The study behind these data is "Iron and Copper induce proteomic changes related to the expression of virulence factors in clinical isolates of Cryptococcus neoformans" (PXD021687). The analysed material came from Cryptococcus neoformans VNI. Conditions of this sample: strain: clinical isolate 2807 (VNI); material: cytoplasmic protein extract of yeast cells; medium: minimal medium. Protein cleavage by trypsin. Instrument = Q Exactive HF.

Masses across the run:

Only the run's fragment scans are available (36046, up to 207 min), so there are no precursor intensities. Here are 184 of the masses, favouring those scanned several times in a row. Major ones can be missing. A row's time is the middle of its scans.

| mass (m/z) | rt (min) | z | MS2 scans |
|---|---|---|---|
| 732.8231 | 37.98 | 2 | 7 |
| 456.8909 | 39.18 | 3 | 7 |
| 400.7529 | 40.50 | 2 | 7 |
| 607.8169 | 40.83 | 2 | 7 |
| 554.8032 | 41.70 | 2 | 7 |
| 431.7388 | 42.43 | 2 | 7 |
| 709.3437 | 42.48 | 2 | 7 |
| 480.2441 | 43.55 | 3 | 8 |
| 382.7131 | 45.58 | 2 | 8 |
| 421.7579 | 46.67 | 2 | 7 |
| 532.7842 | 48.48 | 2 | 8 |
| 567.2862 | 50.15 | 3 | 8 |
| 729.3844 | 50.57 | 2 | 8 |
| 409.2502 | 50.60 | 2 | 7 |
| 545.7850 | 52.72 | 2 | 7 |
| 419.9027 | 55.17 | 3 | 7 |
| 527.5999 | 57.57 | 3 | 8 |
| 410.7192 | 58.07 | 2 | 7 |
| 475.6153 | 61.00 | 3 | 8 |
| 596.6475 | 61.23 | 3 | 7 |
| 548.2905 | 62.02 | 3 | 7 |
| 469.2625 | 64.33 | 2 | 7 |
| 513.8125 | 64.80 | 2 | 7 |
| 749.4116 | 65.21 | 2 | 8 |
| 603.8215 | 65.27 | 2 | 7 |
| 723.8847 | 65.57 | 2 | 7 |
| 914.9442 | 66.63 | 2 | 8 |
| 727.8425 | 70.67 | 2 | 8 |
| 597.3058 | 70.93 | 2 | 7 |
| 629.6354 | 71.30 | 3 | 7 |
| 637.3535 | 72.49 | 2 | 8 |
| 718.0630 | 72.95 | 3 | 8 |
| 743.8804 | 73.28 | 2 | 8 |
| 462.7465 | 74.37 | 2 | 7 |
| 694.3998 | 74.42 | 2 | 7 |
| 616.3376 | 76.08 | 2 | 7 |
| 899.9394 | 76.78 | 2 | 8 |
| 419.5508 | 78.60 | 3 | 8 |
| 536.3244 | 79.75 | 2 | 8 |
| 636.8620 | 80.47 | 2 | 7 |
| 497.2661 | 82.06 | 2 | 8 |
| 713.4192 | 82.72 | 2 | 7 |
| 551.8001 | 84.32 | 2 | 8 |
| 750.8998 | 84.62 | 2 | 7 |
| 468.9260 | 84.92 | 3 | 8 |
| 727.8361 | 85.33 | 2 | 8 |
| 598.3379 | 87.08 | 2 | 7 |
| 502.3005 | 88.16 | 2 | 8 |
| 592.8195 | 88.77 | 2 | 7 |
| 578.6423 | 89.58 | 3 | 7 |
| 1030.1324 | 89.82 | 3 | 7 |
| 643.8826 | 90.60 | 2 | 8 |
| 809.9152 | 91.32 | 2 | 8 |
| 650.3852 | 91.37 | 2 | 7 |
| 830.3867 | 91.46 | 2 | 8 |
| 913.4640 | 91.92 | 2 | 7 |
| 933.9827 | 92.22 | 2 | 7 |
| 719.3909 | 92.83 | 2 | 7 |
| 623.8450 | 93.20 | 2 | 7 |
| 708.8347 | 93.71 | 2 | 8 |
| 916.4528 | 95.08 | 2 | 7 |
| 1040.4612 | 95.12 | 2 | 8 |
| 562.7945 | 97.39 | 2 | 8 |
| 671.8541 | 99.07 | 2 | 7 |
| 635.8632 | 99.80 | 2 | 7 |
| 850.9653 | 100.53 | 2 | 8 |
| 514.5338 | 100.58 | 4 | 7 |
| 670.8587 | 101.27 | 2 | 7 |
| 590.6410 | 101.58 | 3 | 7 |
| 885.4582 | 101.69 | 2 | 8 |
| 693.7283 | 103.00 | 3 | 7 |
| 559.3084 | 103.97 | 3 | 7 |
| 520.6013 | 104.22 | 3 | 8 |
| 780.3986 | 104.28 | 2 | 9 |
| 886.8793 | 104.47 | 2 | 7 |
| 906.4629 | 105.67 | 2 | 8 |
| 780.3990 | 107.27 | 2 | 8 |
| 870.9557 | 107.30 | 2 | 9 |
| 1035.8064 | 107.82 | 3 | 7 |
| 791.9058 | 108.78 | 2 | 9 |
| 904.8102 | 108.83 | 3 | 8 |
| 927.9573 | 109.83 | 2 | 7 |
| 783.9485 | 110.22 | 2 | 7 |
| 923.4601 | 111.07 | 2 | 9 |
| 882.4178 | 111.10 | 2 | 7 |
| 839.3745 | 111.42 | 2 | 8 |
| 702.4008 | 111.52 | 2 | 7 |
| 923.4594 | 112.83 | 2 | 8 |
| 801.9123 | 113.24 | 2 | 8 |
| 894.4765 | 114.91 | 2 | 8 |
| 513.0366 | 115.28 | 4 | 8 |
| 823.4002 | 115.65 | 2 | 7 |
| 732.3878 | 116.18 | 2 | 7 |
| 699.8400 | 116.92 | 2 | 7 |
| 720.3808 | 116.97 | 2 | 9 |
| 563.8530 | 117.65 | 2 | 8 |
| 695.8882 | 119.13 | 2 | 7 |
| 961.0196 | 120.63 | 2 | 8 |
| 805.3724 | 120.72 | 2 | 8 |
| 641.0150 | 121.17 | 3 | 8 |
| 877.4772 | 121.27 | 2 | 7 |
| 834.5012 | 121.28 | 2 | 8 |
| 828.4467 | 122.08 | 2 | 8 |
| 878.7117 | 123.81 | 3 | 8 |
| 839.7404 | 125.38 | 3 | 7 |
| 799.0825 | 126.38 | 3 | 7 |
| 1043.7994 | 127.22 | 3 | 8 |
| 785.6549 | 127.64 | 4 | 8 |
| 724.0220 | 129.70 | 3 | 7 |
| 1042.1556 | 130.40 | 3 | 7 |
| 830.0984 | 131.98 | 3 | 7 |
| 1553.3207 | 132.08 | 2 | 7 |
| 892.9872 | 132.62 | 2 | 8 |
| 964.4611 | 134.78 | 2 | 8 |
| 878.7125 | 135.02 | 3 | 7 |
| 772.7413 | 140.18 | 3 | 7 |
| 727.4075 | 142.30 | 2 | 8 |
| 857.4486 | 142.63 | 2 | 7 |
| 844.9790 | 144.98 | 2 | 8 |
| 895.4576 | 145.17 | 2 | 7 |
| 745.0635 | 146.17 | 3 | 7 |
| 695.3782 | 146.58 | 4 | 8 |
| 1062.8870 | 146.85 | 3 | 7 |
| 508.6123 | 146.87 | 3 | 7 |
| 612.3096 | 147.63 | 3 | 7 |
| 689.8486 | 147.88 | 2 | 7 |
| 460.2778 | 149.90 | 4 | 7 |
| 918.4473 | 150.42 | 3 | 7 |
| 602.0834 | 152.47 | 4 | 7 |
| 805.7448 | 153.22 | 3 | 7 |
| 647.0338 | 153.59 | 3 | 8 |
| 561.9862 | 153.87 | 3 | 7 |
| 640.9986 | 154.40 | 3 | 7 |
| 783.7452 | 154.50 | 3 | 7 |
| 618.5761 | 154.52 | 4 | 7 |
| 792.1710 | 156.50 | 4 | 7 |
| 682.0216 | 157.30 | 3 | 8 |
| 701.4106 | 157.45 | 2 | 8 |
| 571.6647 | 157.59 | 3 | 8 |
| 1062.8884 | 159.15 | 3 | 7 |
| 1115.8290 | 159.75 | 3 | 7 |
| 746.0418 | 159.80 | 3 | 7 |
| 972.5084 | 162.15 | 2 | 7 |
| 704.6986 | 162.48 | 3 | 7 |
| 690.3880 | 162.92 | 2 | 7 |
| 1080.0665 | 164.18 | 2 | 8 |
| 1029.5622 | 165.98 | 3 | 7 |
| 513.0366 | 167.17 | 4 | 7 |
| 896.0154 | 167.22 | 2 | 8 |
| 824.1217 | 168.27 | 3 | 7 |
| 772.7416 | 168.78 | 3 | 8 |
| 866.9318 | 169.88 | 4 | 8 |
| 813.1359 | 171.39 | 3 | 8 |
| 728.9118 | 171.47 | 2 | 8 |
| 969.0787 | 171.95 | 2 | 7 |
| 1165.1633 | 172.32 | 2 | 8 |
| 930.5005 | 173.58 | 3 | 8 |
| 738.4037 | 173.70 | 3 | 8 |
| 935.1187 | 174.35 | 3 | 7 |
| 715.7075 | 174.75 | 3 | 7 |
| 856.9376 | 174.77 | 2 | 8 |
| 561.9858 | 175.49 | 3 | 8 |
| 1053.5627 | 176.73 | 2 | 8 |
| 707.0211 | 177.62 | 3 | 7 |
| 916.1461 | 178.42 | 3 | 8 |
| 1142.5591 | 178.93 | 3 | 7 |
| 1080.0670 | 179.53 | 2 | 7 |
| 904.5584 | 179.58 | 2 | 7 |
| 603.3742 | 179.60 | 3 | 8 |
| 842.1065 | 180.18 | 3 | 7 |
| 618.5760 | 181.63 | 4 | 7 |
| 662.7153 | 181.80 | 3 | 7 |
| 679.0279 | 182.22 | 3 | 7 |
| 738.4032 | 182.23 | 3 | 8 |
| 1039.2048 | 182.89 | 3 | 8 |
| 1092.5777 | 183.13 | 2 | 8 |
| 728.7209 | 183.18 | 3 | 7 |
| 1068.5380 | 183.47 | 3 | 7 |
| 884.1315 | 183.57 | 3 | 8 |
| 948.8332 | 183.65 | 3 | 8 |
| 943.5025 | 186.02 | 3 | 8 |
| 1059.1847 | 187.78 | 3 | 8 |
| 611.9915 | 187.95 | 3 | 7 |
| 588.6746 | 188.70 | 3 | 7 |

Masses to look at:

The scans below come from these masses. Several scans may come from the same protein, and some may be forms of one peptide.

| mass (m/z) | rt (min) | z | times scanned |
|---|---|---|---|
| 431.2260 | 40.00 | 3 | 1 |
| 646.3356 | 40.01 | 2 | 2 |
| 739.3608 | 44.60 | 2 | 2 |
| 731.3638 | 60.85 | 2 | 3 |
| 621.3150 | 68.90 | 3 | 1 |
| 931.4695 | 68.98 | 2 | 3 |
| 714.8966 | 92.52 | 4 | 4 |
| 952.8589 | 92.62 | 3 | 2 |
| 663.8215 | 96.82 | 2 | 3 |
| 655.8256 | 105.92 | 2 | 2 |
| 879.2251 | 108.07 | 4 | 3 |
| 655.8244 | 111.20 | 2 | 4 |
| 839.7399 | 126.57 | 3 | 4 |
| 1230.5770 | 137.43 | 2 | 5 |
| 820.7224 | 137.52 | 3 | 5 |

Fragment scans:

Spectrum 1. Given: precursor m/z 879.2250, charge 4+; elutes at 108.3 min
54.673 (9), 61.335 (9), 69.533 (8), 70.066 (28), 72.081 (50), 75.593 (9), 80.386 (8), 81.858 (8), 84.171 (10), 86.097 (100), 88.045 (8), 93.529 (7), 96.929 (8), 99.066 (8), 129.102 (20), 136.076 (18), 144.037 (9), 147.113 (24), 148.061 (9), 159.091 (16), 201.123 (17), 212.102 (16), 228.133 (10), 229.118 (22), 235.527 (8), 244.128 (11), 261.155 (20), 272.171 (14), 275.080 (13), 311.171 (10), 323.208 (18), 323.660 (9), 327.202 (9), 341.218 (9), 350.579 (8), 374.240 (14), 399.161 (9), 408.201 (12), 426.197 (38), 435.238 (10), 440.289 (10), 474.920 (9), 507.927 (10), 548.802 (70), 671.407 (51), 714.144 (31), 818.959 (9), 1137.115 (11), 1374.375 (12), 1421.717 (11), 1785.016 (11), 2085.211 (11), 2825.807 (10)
Assignments:
mz,ion
147.113,y1 +K
261.155,y2 +N
374.240,y3 +L
671.407,y6 +PSI
548.802,y10^2
229.118,b2 +LD
129.102,y1-18
244.128,y2-17
327.202,y6-18^2
201.123,a2
212.102,int(NP)
228.133,int(IN)
311.171,int(PNV)
323.208,int(PPK)
341.218,int(ILN)
426.197,int(PNVD)
70.066,Imm-P
72.081,Imm-V
86.097,Imm-L/I
136.076,Imm-Y
159.091,Imm-W
What it could be: {"LDWDKINPPKPEQVRPYEVLPNVDPSILNK": "tentative"}

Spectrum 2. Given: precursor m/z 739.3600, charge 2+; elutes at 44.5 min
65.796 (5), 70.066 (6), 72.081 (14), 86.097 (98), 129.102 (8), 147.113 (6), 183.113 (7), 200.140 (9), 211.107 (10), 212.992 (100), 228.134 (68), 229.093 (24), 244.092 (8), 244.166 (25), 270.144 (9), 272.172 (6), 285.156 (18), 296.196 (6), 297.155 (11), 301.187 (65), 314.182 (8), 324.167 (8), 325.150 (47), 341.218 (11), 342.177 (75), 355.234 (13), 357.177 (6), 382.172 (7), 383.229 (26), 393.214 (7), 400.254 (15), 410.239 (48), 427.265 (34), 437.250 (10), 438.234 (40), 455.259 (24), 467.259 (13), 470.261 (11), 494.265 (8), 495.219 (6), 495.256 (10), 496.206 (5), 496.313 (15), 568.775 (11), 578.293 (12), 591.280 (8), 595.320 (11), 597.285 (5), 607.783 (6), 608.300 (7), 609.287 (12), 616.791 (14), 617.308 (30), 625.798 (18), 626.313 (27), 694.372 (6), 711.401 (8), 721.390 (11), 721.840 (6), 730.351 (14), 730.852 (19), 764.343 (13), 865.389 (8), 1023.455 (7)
Assignments:
mz,ion
147.113,y1 +K
244.166,y2 +P
301.187,y3 +G
400.254,y4 +V
617.308,y6 +GC(cam)
764.343,y7 +M(ox)
865.389,y8 +T
1023.455,y10 +GT
568.775,y11^2 +L
597.285,y12^2 +G
625.798,y13^2 +G
228.134,b2 +LN
285.156,b3 +G
342.177,b4 +G
455.259,b5 +L
129.102,y1-18
383.229,y4-17
616.791,y13-18^2
211.107,b2-17
324.167,b4-18
325.150,b4-17
437.250,b5-18
438.234,b5-17
495.256,b6-17
595.320,b7-18
200.140,a2
314.182,a4
427.265,a5
730.351,prec-18^2
730.852,prec-17^2
229.093,int(NGG)
70.066,Imm-P
72.081,Imm-V
86.097,Imm-L/I
What it could be: {"LNGGLGTTM(ox)GC(cam)VGPK": "firm"}

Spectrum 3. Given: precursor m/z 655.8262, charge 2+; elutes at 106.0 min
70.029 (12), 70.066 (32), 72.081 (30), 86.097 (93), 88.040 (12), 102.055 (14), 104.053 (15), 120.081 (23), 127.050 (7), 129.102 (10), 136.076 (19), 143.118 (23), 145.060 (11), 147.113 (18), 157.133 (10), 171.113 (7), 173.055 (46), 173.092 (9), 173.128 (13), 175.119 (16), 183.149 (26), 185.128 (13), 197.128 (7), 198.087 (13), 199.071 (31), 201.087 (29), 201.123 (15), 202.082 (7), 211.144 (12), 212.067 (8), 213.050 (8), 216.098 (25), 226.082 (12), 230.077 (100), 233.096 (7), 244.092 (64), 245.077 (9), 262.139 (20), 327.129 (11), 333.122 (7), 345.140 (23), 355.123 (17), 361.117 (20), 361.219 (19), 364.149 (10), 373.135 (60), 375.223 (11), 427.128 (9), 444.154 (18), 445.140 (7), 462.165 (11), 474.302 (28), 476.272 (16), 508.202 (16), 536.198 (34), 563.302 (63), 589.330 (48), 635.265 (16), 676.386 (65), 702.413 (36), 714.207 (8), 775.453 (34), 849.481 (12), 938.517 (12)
Assignments:
mz,ion
175.119,y1 +R
361.219,y3 +SV
474.302,y4 +L
589.330,y5 +D
702.413,y6 +L
849.481,y7 +F
230.077,b2 +DN
361.117,b3 +M
462.165,b4 +T
212.067,b2-18
213.050,b2-17
444.154,b4-18
445.140,b4-17
88.040,a1
202.082,a2
333.122,a3
72.081,Imm-V
86.097,Imm-L/I
104.053,Imm-M
120.081,Imm-F
What it could be: {"DNMTFLDLSVR": "firm"}

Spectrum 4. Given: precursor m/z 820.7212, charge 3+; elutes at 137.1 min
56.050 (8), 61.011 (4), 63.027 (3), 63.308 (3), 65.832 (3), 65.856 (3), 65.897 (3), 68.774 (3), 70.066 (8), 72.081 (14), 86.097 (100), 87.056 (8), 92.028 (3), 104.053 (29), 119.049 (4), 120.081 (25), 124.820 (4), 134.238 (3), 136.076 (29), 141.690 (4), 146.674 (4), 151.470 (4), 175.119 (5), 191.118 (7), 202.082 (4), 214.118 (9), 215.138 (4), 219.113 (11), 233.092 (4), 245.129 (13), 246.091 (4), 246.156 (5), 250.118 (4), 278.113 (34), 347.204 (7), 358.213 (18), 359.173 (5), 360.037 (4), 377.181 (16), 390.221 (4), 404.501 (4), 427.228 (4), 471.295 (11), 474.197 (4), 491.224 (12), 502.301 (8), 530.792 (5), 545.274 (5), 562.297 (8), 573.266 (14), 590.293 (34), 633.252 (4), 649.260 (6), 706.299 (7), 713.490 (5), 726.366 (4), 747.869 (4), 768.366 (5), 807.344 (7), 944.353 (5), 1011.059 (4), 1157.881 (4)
Assignments:
mz,ion
175.119,y1 +R
246.156,y2 +A
347.204,y3 +T
706.299,y6 +DED
807.344,y7 +T
278.113,b2 +YN
377.181,b3 +V
491.224,b4 +N
590.293,b5 +V
359.173,b3-18
474.197,b4-17
573.266,b5-17
250.118,a2
562.297,a5
202.082,int(NS)
214.118,int(NV)
245.129,int(PF)
246.091,int(MN)
358.213,int(PFI)
427.228,int(NVNV)
471.295,int(PFIL)
70.066,Imm-P
72.081,Imm-V
86.097,Imm-L/I
87.056,Imm-N
104.053,Imm-M
120.081,Imm-F
136.076,Imm-Y
What it could be: {"YNVNVPFILMNSFNTDEDTAR": "good"}

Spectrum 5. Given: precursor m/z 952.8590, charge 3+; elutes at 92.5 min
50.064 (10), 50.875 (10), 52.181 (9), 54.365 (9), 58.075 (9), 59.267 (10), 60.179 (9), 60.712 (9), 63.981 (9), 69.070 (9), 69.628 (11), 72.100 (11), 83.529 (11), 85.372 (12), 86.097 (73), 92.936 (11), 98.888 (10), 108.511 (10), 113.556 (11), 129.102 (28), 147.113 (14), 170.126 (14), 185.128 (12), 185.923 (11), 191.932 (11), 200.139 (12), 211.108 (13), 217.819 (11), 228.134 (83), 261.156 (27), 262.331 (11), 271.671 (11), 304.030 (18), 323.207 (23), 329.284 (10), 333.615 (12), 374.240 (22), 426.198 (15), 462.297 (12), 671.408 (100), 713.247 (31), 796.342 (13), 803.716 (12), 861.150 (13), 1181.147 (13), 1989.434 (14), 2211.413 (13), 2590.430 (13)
Assignments:
mz,ion
147.113,y1 +K
261.156,y2 +N
374.240,y3 +L
671.408,y6 +PSI
228.134,b2 +IN
129.102,y1-18
211.108,b2-17
200.139,a2
323.207,int(PPK)
426.198,int(PNVD)
86.097,Imm-L/I
What it could be: {"INPPKPEQVRPYEVLPNVDPSILNK": "tentative"}

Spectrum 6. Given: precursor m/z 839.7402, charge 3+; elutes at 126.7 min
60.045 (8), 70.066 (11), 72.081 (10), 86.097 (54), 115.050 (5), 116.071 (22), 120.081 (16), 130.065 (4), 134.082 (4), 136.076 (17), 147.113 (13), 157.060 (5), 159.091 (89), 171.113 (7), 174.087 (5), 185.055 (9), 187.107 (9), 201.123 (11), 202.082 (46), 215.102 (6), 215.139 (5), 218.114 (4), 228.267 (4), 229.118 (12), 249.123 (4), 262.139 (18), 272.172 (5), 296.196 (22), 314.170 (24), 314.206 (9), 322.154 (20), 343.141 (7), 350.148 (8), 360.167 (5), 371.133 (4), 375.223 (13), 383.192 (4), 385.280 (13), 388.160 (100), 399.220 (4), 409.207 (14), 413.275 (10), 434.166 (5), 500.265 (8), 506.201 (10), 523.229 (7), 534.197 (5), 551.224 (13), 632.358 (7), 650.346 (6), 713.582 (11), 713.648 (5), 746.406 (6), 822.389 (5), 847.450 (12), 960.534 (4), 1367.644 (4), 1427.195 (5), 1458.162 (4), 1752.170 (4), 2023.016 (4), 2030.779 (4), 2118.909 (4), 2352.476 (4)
Assignments:
mz,ion
147.113,y1 +K
262.139,y2 +D
375.223,y3 +L
632.358,y6 +SGL
746.406,y7 +N
847.450,y8 +T
960.534,y9 +L
202.082,b2 +SN
388.160,b3 +W
551.224,b4 +Y
185.055,b2-17
371.133,b3-17
534.197,b4-17
60.045,a1
174.087,a2
360.167,a3
523.229,a4
171.113,int(GL)
201.123,int(DI-28)
215.139,int(LT)
229.118,int(DI)
322.154,int(WY-28)
350.148,int(WY)
399.220,int(GLLD)
70.066,Imm-P
86.097,Imm-L/I
120.081,Imm-F
136.076,Imm-Y
159.091,Imm-W
What it could be: {"SNWYPPGHGDIFDALTNSGLLDK": "good"}

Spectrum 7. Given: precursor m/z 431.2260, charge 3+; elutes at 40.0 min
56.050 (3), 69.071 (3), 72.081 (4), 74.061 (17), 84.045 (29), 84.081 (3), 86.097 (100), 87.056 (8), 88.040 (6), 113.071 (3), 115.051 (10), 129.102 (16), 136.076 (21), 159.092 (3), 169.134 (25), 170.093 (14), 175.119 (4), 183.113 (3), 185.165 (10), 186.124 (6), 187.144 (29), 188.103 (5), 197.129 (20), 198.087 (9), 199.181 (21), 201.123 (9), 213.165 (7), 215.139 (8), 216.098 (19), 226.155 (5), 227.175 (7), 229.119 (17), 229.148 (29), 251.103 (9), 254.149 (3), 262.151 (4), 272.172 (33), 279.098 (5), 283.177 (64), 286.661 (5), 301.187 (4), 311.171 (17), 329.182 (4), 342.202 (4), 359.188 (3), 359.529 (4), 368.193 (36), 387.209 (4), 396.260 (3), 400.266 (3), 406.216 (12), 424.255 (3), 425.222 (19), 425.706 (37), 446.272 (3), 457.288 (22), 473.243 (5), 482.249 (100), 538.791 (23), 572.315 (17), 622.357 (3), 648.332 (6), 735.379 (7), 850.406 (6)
Assignments:
mz,ion
175.119,y1 +R
272.172,y2 +P
400.266,y3 +K
457.288,y4 +G
229.148,y4^2
572.315,y5 +D
286.661,y5^2
735.379,y6 +Y
368.193,y6^2
850.406,y7 +D
425.706,y7^2
482.249,y8^2 +I
538.791,y9^2 +I
359.529,y9^3
115.051,b2 +GG
216.098,b3 +T
329.182,b4 +I
359.188,y6-18^2
473.243,y8-18^2
198.087,b3-18
311.171,b4-18
424.255,b5-18
87.056,a2
188.103,a3
301.187,a4
425.222,prec-18^3
186.124,int(GK)
187.144,int(TI-28)
197.129,int(TI-18)
199.181,int(II-28)
201.123,int(ID-28)
215.139,int(TI)
226.155,int(KP)
227.175,int(II)
229.119,int(ID)
251.103,int(DY-28)
279.098,int(DY)
283.177,int(GKP)
342.202,int(IID)
74.061,Imm-T
84.081,Imm-K-17
86.097,Imm-L/I
88.040,Imm-D
136.076,Imm-Y
What it could be: {"GGTIIDYDGKPR": "firm"}

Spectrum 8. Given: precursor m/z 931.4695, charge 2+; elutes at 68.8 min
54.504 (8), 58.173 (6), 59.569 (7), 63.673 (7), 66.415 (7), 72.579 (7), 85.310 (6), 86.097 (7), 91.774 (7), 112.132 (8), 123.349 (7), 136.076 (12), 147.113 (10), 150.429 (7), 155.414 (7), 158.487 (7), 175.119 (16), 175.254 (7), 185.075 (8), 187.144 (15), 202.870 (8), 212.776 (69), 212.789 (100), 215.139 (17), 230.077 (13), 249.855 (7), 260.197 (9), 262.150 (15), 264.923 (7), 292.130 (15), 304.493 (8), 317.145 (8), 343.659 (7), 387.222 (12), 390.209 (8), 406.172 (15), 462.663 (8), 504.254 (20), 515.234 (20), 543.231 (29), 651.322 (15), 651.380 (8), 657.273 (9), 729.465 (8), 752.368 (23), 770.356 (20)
Assignments:
mz,ion
175.119,y1 +R
262.150,y2 +S
390.209,y3 +Q
504.254,y4 +N
651.322,y5 +F
752.368,y6 +T
292.130,b2 +YQ
406.172,b3 +N
543.231,b4 +H
657.273,b5 +N
770.356,b6 +I
515.234,a4
86.097,Imm-L/I
136.076,Imm-Y
What it could be: {"YQNHNINILTFNQSR": "firm"}

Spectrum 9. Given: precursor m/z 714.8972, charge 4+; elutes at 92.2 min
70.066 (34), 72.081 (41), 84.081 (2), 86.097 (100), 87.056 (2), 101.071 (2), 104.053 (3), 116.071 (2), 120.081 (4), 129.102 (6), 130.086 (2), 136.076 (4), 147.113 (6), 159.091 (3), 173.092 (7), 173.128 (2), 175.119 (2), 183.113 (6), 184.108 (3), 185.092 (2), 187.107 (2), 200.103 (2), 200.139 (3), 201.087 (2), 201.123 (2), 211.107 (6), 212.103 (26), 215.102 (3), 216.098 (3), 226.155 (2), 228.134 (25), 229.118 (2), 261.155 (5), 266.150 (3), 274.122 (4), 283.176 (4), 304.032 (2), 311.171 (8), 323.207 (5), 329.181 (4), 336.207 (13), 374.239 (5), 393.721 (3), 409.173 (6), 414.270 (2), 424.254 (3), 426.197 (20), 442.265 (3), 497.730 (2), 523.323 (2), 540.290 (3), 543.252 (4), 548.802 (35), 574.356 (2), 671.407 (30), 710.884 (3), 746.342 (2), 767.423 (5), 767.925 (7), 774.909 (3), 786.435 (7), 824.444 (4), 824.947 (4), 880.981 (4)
Assignments:
mz,ion
147.113,y1 +K
261.155,y2 +N
374.239,y3 +L
574.356,y5 +SI
671.407,y6 +P
336.207,y6^2
786.435,y7 +D
393.721,y7^2
548.802,y10^2 +PNV
228.134,b2 +IN
774.909,b13^2
824.444,b14^2 +V
880.981,b15^2 +L
129.102,y1-18
130.086,y1-17
540.290,y10-17^2
710.884,y13-17^2
211.107,b2-17
200.139,a2
173.128,int(SI-28)
183.113,int(SI-18)
184.108,int(NP-28)
185.092,int(PS)
187.107,int(VD-28)
201.123,int(SI)
212.103,int(NP)
215.102,int(VD)
226.155,int(PK)
229.118,int(EV)
311.171,int(PNV)
323.207,int(PPK)
424.254,int(VLPN)
426.197,int(PNVD)
70.066,Imm-P
72.081,Imm-V
84.081,Imm-K-17
86.097,Imm-L/I
87.056,Imm-N
101.071,Imm-Q
136.076,Imm-Y
824.947,b14^2 iso1
What it could be: {"INPPKPEQVRPYEVLPNVDPSILNK": "good"}

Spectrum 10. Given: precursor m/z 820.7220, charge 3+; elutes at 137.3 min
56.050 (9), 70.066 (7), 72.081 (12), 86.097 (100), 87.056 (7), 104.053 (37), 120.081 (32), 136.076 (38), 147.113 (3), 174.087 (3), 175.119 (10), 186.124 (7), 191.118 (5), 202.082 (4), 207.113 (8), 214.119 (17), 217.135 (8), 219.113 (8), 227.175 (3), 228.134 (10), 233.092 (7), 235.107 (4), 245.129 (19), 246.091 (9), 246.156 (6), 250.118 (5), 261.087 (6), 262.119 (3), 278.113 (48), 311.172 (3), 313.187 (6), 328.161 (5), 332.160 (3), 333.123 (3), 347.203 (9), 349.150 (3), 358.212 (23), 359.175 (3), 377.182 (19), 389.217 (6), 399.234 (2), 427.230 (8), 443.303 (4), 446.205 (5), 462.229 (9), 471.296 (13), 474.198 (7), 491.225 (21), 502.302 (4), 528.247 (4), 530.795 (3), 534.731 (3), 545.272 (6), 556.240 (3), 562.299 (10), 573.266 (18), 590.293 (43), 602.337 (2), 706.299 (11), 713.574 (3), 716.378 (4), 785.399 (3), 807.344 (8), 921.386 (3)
Same precursor as scan 4 and at about the same time. The peaks in common include scan 4's b3, b4, b5, y1, y2, y3, y6 and y7.
Assignments:
mz,ion
175.119,y1 +R
246.156,y2 +A
347.203,y3 +T
462.229,y4 +D
706.299,y6 +DE
807.344,y7 +T
921.386,y8 +N
534.731,y9^2 +F
278.113,b2 +YN
377.182,b3 +V
491.225,b4 +N
590.293,b5 +V
261.087,b2-17
359.175,b3-18
474.198,b4-17
573.266,b5-17
250.118,a2
562.299,a5
174.087,int(NS-28)
186.124,int(NV-28)
202.082,int(NS)
207.113,int(SF-28)
214.119,int(NV)
217.135,int(PF-28)
227.175,int(IL)
235.107,int(SF)
245.129,int(PF)
246.091,int(MN)
262.119,int(FN)
311.172,int(NVP)
313.187,int(VNV)
328.161,int(NVN)
333.123,int(MNS)
349.150,int(NSF)
358.212,int(PFI)
427.230,int(NVNV)
446.205,int(LMNS)
471.296,int(PFIL)
602.337,int(PFILM)
716.378,int(PFILMN)
70.066,Imm-P
72.081,Imm-V
86.097,Imm-L/I
87.056,Imm-N
104.053,Imm-M
120.081,Imm-F
136.076,Imm-Y
What it could be: {"YNVNVPFILMNSFNTDEDTAR": "firm"}

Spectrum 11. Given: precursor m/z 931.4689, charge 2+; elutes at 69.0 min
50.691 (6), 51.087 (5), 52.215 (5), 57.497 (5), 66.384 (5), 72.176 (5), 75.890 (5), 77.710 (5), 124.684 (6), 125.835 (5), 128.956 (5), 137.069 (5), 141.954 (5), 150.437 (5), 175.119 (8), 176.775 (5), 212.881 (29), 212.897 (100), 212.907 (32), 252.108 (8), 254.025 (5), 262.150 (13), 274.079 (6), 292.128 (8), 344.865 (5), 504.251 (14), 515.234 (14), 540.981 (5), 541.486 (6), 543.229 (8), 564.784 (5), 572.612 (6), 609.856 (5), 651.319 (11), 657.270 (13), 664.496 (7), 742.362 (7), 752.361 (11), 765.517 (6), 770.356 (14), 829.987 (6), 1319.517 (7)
Same precursor as scan 8 and at about the same time. Shared peaks include scan 8's b4, b5, b6, y1, y2, y4, y5 and y6.
Assignments:
mz,ion
175.119,y1 +R
262.150,y2 +S
504.251,y4 +NQ
651.319,y5 +F
752.361,y6 +T
292.128,b2 +YQ
543.229,b4 +NH
657.270,b5 +N
770.356,b6 +I
515.234,a4
742.362,a6
What it could be: {"YQNHNINILTFNQSR": "firm"}

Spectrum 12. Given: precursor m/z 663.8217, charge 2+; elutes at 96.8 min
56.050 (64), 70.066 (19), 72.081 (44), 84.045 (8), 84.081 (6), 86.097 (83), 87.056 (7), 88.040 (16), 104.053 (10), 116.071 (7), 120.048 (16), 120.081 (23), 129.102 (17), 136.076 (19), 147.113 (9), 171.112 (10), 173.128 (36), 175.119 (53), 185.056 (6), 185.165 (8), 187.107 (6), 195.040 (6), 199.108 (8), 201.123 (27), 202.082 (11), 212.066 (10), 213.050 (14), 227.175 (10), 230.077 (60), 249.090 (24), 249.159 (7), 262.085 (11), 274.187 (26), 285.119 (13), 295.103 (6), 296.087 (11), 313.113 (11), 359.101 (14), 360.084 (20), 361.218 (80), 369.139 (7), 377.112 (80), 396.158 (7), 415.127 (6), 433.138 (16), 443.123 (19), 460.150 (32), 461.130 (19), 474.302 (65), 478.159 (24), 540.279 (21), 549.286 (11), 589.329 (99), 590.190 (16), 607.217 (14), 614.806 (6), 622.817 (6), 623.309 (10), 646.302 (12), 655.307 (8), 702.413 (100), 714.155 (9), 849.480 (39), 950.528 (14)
Compared with scan 3, this peptide measures about 15.99 Da heavier. Recurring here: that scan's b2, y1, y3, y4, y5, y6 and y7. Moved by the same mass: scan 3's b3 to 377.112, b4 to 478.159.
Assignments:
mz,ion
175.119,y1 +R
274.187,y2 +V
361.218,y3 +S
474.302,y4 +L
589.329,y5 +D
702.413,y6 +L
849.480,y7 +F
950.528,y8 +T
549.286,y9^2 +M(ox)
230.077,b2 +DN
377.112,b3 +M(ox)
478.159,b4 +T
540.279,y9-18^2
212.066,b2-18
213.050,b2-17
313.113,b3-64
359.101,b3-18
360.084,b3-17
460.150,b4-18
461.130,b4-17
607.217,b5-18
88.040,a1
202.082,a2
655.307,prec-17^2
173.128,int(LS-28)
187.107,int(SV)
201.123,int(LS)
249.090,int(M(ox)T)
262.085,int(NM(ox))
396.158,int(M(ox)TF)
72.081,Imm-V
86.097,Imm-L/I
87.056,Imm-N
104.053,Imm-M
120.081,Imm-F
What it could be: {"DNM(ox)TFLDLSVR": "firm"}

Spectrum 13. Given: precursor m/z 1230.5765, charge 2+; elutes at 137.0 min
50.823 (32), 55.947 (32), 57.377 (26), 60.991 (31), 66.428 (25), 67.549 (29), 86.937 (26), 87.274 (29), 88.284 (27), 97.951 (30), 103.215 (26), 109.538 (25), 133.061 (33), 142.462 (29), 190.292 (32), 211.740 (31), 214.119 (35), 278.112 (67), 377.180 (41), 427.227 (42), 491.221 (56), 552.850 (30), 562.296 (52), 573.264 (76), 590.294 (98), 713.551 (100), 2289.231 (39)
Same neutral mass as scan 4, at another charge and at about the same time. Shared peaks include scan 4's b2, b3, b4 and b5.
Assignments:
mz,ion
278.112,b2 +YN
377.180,b3 +V
491.221,b4 +N
590.294,b5 +V
573.264,b5-17
562.296,a5
427.227,int(NVNV)
What it could be: {"YNVNVPFILMNSFNTDEDTAR": "tentative"}

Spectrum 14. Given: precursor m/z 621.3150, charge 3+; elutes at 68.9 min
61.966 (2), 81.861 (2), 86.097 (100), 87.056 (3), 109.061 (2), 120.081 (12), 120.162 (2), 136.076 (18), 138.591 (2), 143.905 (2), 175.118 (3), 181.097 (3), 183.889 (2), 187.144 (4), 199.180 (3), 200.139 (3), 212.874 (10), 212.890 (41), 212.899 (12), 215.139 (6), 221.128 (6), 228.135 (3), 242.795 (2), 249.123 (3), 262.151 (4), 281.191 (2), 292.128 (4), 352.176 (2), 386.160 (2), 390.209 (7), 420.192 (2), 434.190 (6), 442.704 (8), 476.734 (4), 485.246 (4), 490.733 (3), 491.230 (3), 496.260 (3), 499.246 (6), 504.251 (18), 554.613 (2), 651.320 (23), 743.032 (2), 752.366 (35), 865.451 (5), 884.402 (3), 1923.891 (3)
Same neutral mass as scan 11, in a different charge state and at about the same time. Shared peaks include that scan's b2, y1, y2, y4, y5 and y6.
Assignments:
mz,ion
175.118,y1 +R
262.151,y2 +S
390.209,y3 +Q
504.251,y4 +N
651.320,y5 +F
752.366,y6 +T
865.451,y7 +L
292.128,b2 +YQ
884.402,b7
442.704,b7^2
499.246,b8^2 +I
434.190,b7-17^2
490.733,b8-17^2
187.144,int(LT-28)
200.139,int(NI-28)
215.139,int(LT)
221.128,int(TF-28)
228.135,int(NI)
249.123,int(TF)
86.097,Imm-L/I
87.056,Imm-N
120.081,Imm-F
136.076,Imm-Y
491.230,b8-17^2 iso1
What it could be: {"YQNHNINILTFNQSR": "firm"}

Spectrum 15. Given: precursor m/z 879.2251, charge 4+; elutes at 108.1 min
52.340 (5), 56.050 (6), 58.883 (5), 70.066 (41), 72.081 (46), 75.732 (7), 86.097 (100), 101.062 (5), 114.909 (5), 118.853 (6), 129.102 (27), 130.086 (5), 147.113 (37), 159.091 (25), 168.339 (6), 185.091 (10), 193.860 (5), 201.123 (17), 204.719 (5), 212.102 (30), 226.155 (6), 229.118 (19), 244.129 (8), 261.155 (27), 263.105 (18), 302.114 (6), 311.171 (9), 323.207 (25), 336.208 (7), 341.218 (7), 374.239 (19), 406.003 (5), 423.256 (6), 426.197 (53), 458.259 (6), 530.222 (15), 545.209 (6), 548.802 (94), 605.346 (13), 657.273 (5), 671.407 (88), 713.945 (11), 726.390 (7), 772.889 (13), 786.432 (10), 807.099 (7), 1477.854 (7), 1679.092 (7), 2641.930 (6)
Against scan 9, the neutral mass is about 657.31 Da heavier. The peaks in common include that scan's y1, y2, y3, y6, y6^2, y7 and y10^2.
Assignments:
mz,ion
147.113,y1 +K
261.155,y2 +N
374.239,y3 +L
671.407,y6 +PSI
336.208,y6^2
786.432,y7 +D
548.802,y10^2 +PNV
605.346,y11^2 +L
229.118,b2 +LD
530.222,b4 +WD
129.102,y1-18
130.086,y1-17
244.129,y2-17
772.889,b13-17^2
201.123,a2
185.091,int(PS)
212.102,int(NP)
226.155,int(PK)
302.114,int(DW)
311.171,int(PNV)
323.207,int(PPK)
341.218,int(ILN)
426.197,int(PNVD)
70.066,Imm-P
72.081,Imm-V
86.097,Imm-L/I
159.091,Imm-W
What it could be: {"LDWDKINPPKPEQVRPYEVLPNVDPSILNK": "good"}

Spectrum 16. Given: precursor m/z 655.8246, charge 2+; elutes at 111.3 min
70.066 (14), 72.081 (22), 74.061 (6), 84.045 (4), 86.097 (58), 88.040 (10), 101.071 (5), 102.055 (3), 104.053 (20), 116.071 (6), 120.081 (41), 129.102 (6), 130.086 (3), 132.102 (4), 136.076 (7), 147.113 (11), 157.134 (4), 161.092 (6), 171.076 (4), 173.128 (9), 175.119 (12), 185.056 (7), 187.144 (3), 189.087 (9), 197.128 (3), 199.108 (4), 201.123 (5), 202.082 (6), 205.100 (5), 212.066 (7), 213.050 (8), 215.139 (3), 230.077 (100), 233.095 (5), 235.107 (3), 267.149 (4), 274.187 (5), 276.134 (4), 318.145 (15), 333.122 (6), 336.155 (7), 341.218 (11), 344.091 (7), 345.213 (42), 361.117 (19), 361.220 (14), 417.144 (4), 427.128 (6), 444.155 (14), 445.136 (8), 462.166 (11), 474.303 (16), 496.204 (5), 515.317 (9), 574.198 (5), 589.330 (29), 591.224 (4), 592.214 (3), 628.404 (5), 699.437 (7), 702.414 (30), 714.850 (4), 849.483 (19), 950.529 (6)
The same precursor as scan 3, but 5 min later. Recurring here: that scan's b3, b4, y1, y3, y4, y5, y6 and y7.
Assignments:
mz,ion
175.119,y1 +R
274.187,y2 +V
361.220,y3 +S
474.303,y4 +L
589.330,y5 +D
702.414,y6 +L
849.483,y7 +F
950.529,y8 +T
230.077,b2 +DN
361.117,b3 +M
462.166,b4 +T
212.066,b2-18
213.050,b2-17
344.091,b3-17
444.155,b4-18
445.136,b4-17
591.224,b5-18
88.040,a1
202.082,a2
333.122,a3
173.128,int(LS-28)
201.123,int(LS)
205.100,int(MT-28)
233.095,int(MT)
72.081,Imm-V
74.061,Imm-T
86.097,Imm-L/I
104.053,Imm-M
120.081,Imm-F
What it could be: {"DNMTFLDLSVR": "firm"}
Probable co-eluting peptide: TSFFQALGIPTK [z=2] - y1 147.113, b2 189.087, b3 336.155, y3 345.213, y5 515.317, y6 628.404, y7 699.437

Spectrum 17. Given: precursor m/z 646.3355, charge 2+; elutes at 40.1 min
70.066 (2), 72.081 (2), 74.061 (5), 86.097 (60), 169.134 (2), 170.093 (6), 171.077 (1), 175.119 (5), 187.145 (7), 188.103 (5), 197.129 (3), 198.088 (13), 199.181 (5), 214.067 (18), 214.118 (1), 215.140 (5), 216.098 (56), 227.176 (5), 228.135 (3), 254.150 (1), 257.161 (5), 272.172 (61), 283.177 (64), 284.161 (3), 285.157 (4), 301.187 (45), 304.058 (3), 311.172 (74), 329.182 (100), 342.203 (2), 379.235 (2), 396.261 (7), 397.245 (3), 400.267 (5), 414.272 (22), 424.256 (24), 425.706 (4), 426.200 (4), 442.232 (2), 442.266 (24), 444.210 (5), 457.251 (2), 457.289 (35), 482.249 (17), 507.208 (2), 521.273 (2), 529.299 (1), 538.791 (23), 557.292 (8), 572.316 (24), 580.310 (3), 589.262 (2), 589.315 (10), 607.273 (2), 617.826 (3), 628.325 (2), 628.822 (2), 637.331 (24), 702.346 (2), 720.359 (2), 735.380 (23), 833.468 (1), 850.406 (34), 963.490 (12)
The same neutral mass as scan 7, in a different charge state and at about the same time. The peaks in common include that scan's y3, y4, y5, y6, y7, y7^2, y8^2 and y9^2.
Assignments:
mz,ion
175.119,y1 +R
272.172,y2 +P
400.267,y3 +K
457.289,y4 +G
572.316,y5 +D
735.380,y6 +Y
850.406,y7 +D
425.706,y7^2
963.490,y8 +I
482.249,y8^2
538.791,y9^2 +I
589.315,y10^2 +T
617.826,y11^2 +G
216.098,b3 +GGT
329.182,b4 +I
442.266,b5 +I
557.292,b6 +D
720.359,b7 +Y
580.310,y10-18^2
198.088,b3-18
311.172,b4-18
424.256,b5-18
702.346,b7-18
188.103,a3
301.187,a4
414.272,a5
529.299,a6
637.331,prec-18^2
187.145,int(TI-28)
197.129,int(TI-18)
199.181,int(II-28)
215.140,int(TI)
227.176,int(II)
283.177,int(GKP)
342.203,int(IID)
507.208,int(IDYD)
70.066,Imm-P
74.061,Imm-T
86.097,Imm-L/I
What it could be: {"GGTIIDYDGKPR": "firm"}

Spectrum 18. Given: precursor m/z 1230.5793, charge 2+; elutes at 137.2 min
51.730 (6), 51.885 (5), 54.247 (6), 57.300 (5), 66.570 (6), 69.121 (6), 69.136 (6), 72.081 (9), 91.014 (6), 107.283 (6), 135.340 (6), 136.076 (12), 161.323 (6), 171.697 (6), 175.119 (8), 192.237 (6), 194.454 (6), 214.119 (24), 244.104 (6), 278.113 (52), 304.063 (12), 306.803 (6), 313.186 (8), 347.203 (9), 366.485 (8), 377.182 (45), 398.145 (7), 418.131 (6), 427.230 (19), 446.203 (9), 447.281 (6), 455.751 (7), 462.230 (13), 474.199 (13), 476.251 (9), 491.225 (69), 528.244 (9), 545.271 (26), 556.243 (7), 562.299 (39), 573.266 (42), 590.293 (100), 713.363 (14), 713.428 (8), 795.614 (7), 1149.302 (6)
Same neutral mass as scan 10, at another charge and at about the same time. Shared peaks include scan 10's b2, b3, b4, b5, y1, y3 and y4.
Assignments:
mz,ion
175.119,y1 +R
347.203,y3 +TA
462.230,y4 +D
278.113,b2 +YN
377.182,b3 +V
491.225,b4 +N
590.293,b5 +V
474.199,b4-17
573.266,b5-17
562.299,a5
214.119,int(NV)
313.186,int(VNV)
427.230,int(NVNV)
446.203,int(LMNS)
72.081,Imm-V
136.076,Imm-Y
What it could be: {"YNVNVPFILMNSFNTDEDTAR": "good"}

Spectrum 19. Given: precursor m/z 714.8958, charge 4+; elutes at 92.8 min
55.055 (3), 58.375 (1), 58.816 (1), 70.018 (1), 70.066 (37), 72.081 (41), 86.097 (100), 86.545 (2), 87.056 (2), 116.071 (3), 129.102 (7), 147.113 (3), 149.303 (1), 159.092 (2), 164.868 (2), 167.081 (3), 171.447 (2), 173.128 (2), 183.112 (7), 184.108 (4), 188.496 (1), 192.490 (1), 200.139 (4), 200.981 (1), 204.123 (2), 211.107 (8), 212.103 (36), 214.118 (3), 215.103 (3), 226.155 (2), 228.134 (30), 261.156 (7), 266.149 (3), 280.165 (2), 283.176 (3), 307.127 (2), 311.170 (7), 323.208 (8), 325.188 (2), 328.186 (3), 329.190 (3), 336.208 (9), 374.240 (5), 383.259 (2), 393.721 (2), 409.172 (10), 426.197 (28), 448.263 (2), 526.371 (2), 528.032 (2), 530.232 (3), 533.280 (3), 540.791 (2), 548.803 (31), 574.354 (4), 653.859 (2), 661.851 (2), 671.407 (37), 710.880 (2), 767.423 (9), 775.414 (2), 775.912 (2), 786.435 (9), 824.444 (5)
The same precursor as scan 9. Recurring here: that scan's y2, y3, y5, y6, y6^2, y7, y7^2 and y10^2.
Assignments:
mz,ion
147.113,y1 +K
261.156,y2 +N
374.240,y3 +L
574.354,y5 +SI
671.407,y6 +P
336.208,y6^2
786.435,y7 +D
393.721,y7^2
548.803,y10^2 +PNV
228.134,b2 +IN
325.188,b3 +P
824.444,b14^2
129.102,y1-18
710.880,y13-17^2
211.107,b2-17
200.139,a2
184.108,int(NP-28)
212.103,int(NP)
214.118,int(NV)
215.103,int(VD)
226.155,int(PK)
311.170,int(PNV)
323.208,int(PPK)
426.197,int(PNVD)
70.066,Imm-P
72.081,Imm-V
86.097,Imm-L/I
87.056,Imm-N
What it could be: {"INPPKPEQVRPYEVLPNVDPSILNK": "good"}

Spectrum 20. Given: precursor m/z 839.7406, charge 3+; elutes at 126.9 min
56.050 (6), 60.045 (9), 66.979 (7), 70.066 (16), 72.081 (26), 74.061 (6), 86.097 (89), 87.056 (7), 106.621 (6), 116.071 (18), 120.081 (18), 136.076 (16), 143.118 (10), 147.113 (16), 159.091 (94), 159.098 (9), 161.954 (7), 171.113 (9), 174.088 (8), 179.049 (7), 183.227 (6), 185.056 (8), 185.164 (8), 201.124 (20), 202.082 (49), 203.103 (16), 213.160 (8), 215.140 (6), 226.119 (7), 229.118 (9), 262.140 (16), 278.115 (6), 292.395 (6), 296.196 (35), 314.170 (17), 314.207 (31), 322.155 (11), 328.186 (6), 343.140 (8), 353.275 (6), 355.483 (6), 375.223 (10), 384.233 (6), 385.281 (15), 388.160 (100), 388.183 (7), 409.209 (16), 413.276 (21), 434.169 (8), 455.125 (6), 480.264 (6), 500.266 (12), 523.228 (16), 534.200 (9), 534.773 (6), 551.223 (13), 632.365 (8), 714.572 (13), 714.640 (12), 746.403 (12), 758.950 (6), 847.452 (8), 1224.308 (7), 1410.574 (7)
The same precursor as scan 6 and at about the same time. The peaks in common include that scan's b3, b4, y1, y2, y3, y6, y7 and y8.
Assignments:
mz,ion
147.113,y1 +K
74.061,y1^2
262.140,y2 +D
375.223,y3 +L
632.365,y6 +SGL
746.403,y7 +N
847.452,y8 +T
202.082,b2 +SN
388.160,b3 +W
551.223,b4 +Y
185.056,b2-17
534.200,b4-17
60.045,a1
174.088,a2
523.228,a4
143.118,int(GL-28)
171.113,int(GL)
201.124,int(DI-28)
215.140,int(LT)
229.118,int(DI)
70.066,Imm-P
86.097,Imm-L/I
87.056,Imm-N
120.081,Imm-F
136.076,Imm-Y
159.091,Imm-W
What it could be: {"SNWYPPGHGDIFDALTNSGLLDK": "good"}

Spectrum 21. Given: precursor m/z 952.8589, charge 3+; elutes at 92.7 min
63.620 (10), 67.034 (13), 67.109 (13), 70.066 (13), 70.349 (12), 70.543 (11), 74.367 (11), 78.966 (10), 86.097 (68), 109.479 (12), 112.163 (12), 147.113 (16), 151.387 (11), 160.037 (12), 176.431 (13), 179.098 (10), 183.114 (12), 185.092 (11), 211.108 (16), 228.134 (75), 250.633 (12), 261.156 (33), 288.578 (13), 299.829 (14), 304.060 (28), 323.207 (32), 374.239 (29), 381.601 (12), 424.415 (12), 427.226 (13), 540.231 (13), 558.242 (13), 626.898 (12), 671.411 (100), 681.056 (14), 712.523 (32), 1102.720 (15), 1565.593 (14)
The same neutral mass as scan 19, in a different charge state and at about the same time. The peaks in common include scan 19's b2, y1, y2, y3 and y6.
Assignments:
mz,ion
147.113,y1 +K
261.156,y2 +N
374.239,y3 +L
671.411,y6 +PSI
228.134,b2 +IN
211.108,b2-17
185.092,int(PS)
323.207,int(PPK)
70.066,Imm-P
86.097,Imm-L/I
What it could be: {"INPPKPEQVRPYEVLPNVDPSILNK": "tentative"}

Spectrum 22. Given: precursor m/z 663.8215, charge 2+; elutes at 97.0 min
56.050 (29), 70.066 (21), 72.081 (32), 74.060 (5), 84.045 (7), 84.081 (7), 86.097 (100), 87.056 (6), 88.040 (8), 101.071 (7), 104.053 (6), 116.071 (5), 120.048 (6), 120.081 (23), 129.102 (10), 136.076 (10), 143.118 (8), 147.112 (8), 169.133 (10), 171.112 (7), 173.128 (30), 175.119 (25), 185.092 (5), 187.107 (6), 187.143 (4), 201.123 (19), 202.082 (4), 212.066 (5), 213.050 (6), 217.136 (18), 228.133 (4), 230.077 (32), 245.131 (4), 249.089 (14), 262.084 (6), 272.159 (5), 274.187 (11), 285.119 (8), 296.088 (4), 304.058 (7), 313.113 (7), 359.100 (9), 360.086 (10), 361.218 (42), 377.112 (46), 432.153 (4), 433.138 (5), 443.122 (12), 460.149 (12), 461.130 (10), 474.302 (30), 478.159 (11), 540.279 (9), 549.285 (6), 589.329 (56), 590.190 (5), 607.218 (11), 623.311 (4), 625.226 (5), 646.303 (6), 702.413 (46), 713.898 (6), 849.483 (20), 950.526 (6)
The same precursor as scan 12 and at about the same time. Recurring here: that scan's y2, y3, y4, y5, y6, y7, y8 and y9^2.
Assignments:
mz,ion
175.119,y1 +R
274.187,y2 +V
361.218,y3 +S
474.302,y4 +L
589.329,y5 +D
702.413,y6 +L
849.483,y7 +F
950.526,y8 +T
549.285,y9^2 +M(ox)
230.077,b2 +DN
377.112,b3 +M(ox)
478.159,b4 +T
625.226,b5 +F
540.279,y9-18^2
212.066,b2-18
213.050,b2-17
313.113,b3-64
359.100,b3-18
360.086,b3-17
460.149,b4-18
461.130,b4-17
607.218,b5-18
88.040,a1
202.082,a2
173.128,int(LS-28)
187.107,int(SV)
201.123,int(LS)
249.089,int(M(ox)T)
262.084,int(NM(ox))
72.081,Imm-V
74.060,Imm-T
86.097,Imm-L/I
87.056,Imm-N
104.053,Imm-M
120.081,Imm-F
What it could be: {"DNM(ox)TFLDLSVR": "firm"}

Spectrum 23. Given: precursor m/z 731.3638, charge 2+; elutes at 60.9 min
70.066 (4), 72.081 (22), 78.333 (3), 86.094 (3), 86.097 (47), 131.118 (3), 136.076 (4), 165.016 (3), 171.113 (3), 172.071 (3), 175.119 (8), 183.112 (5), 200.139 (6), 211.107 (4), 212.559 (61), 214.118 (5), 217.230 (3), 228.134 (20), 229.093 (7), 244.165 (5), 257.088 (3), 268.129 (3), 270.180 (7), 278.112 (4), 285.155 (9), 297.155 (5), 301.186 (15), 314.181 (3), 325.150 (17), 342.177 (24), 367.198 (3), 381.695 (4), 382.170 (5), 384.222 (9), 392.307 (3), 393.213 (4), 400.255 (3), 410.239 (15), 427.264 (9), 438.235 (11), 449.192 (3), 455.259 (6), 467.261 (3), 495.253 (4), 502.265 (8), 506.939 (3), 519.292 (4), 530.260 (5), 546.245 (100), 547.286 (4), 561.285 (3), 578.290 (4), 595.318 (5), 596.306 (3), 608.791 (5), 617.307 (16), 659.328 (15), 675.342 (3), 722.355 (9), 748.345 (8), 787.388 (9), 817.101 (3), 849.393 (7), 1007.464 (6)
Compared with scan 2, the neutral mass is about 15.99 Da lighter. Recurring here: that scan's b2, b3, b4, b5, y2, y3, y4 and y6. Moved by the same mass: that scan's y7 to 748.345, y8 to 849.393, y10 to 1007.464.
Assignments:
mz,ion
244.165,y2 +PK
301.186,y3 +G
400.255,y4 +V
617.307,y6 +GC(cam)
748.345,y7 +M
849.393,y8 +T
1007.464,y10 +GT
228.134,b2 +LN
285.155,b3 +G
342.177,b4 +G
455.259,b5 +L
608.791,y13-18^2
211.107,b2-17
268.129,b3-17
325.150,b4-17
438.235,b5-17
495.253,b6-17
595.318,b7-18
596.306,b7-17
200.139,a2
314.181,a4
427.264,a5
722.355,prec-18^2
171.113,int(GL)
172.071,int(NG)
229.093,int(NGG)
70.066,Imm-P
72.081,Imm-V
86.097,Imm-L/I
What it could be: {"LNGGLGTTMGC(cam)VGPK": "firm"}

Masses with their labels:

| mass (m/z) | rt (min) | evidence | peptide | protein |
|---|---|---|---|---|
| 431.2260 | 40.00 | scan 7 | GGTIIDYDGKPR | UTP--glucose-1-phosphate uridylyltransferase (J9VMZ2) |
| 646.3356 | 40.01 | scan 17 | GGTIIDYDGKPR | UTP--glucose-1-phosphate uridylyltransferase (J9VMZ2) |
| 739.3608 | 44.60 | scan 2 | LNGGLGTTM(ox)GC(cam)VGPK | UTP--glucose-1-phosphate uridylyltransferase (J9VMZ2) |
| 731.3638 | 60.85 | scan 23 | LNGGLGTTMGC(cam)VGPK | UTP--glucose-1-phosphate uridylyltransferase (J9VMZ2) |
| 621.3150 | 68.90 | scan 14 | YQNHNINILTFNQSR | UTP--glucose-1-phosphate uridylyltransferase (J9VMZ2) |
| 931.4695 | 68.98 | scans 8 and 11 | YQNHNINILTFNQSR | UTP--glucose-1-phosphate uridylyltransferase (J9VMZ2) |
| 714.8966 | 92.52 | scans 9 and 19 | INPPKPEQVRPYEVLPNVDPSILNK | UTP--glucose-1-phosphate uridylyltransferase (J9VMZ2) |
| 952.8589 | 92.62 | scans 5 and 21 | INPPKPEQVRPYEVLPNVDPSILNK (uncertain) | UTP--glucose-1-phosphate uridylyltransferase (J9VMZ2), if the peptide is right |
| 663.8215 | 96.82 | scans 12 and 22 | DNM(ox)TFLDLSVR | UTP--glucose-1-phosphate uridylyltransferase (J9VMZ2) |
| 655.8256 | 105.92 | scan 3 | DNMTFLDLSVR | UTP--glucose-1-phosphate uridylyltransferase (J9VMZ2) |
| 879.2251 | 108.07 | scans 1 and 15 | LDWDKINPPKPEQVRPYEVLPNVDPSILNK | UTP--glucose-1-phosphate uridylyltransferase (J9VMZ2) |
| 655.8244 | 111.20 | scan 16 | DNMTFLDLSVR | UTP--glucose-1-phosphate uridylyltransferase (J9VMZ2) |
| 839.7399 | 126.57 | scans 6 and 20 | SNWYPPGHGDIFDALTNSGLLDK | UTP--glucose-1-phosphate uridylyltransferase (J9VMZ2) |
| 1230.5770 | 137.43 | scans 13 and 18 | YNVNVPFILMNSFNTDEDTAR | UTP--glucose-1-phosphate uridylyltransferase (J9VMZ2) |
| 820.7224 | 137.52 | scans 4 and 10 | YNVNVPFILMNSFNTDEDTAR | UTP--glucose-1-phosphate uridylyltransferase (J9VMZ2) |

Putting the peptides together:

- Scans 2, 3, 4, 6, 7, 8, 9, 10, 11, 12, 14, 15, 16, 17, 18, 19, 20, 22 and 23: 8 peptides of UTP--glucose-1-phosphate uridylyltransferase (CNAG_02748, J9VMZ2). These scans cover residues 80-109, 115-129, 136-146, 155-175, 180-194, 215-237 and 287-298 of its 503 residues. Scans 1, 5, 13 and 21 may belong here too.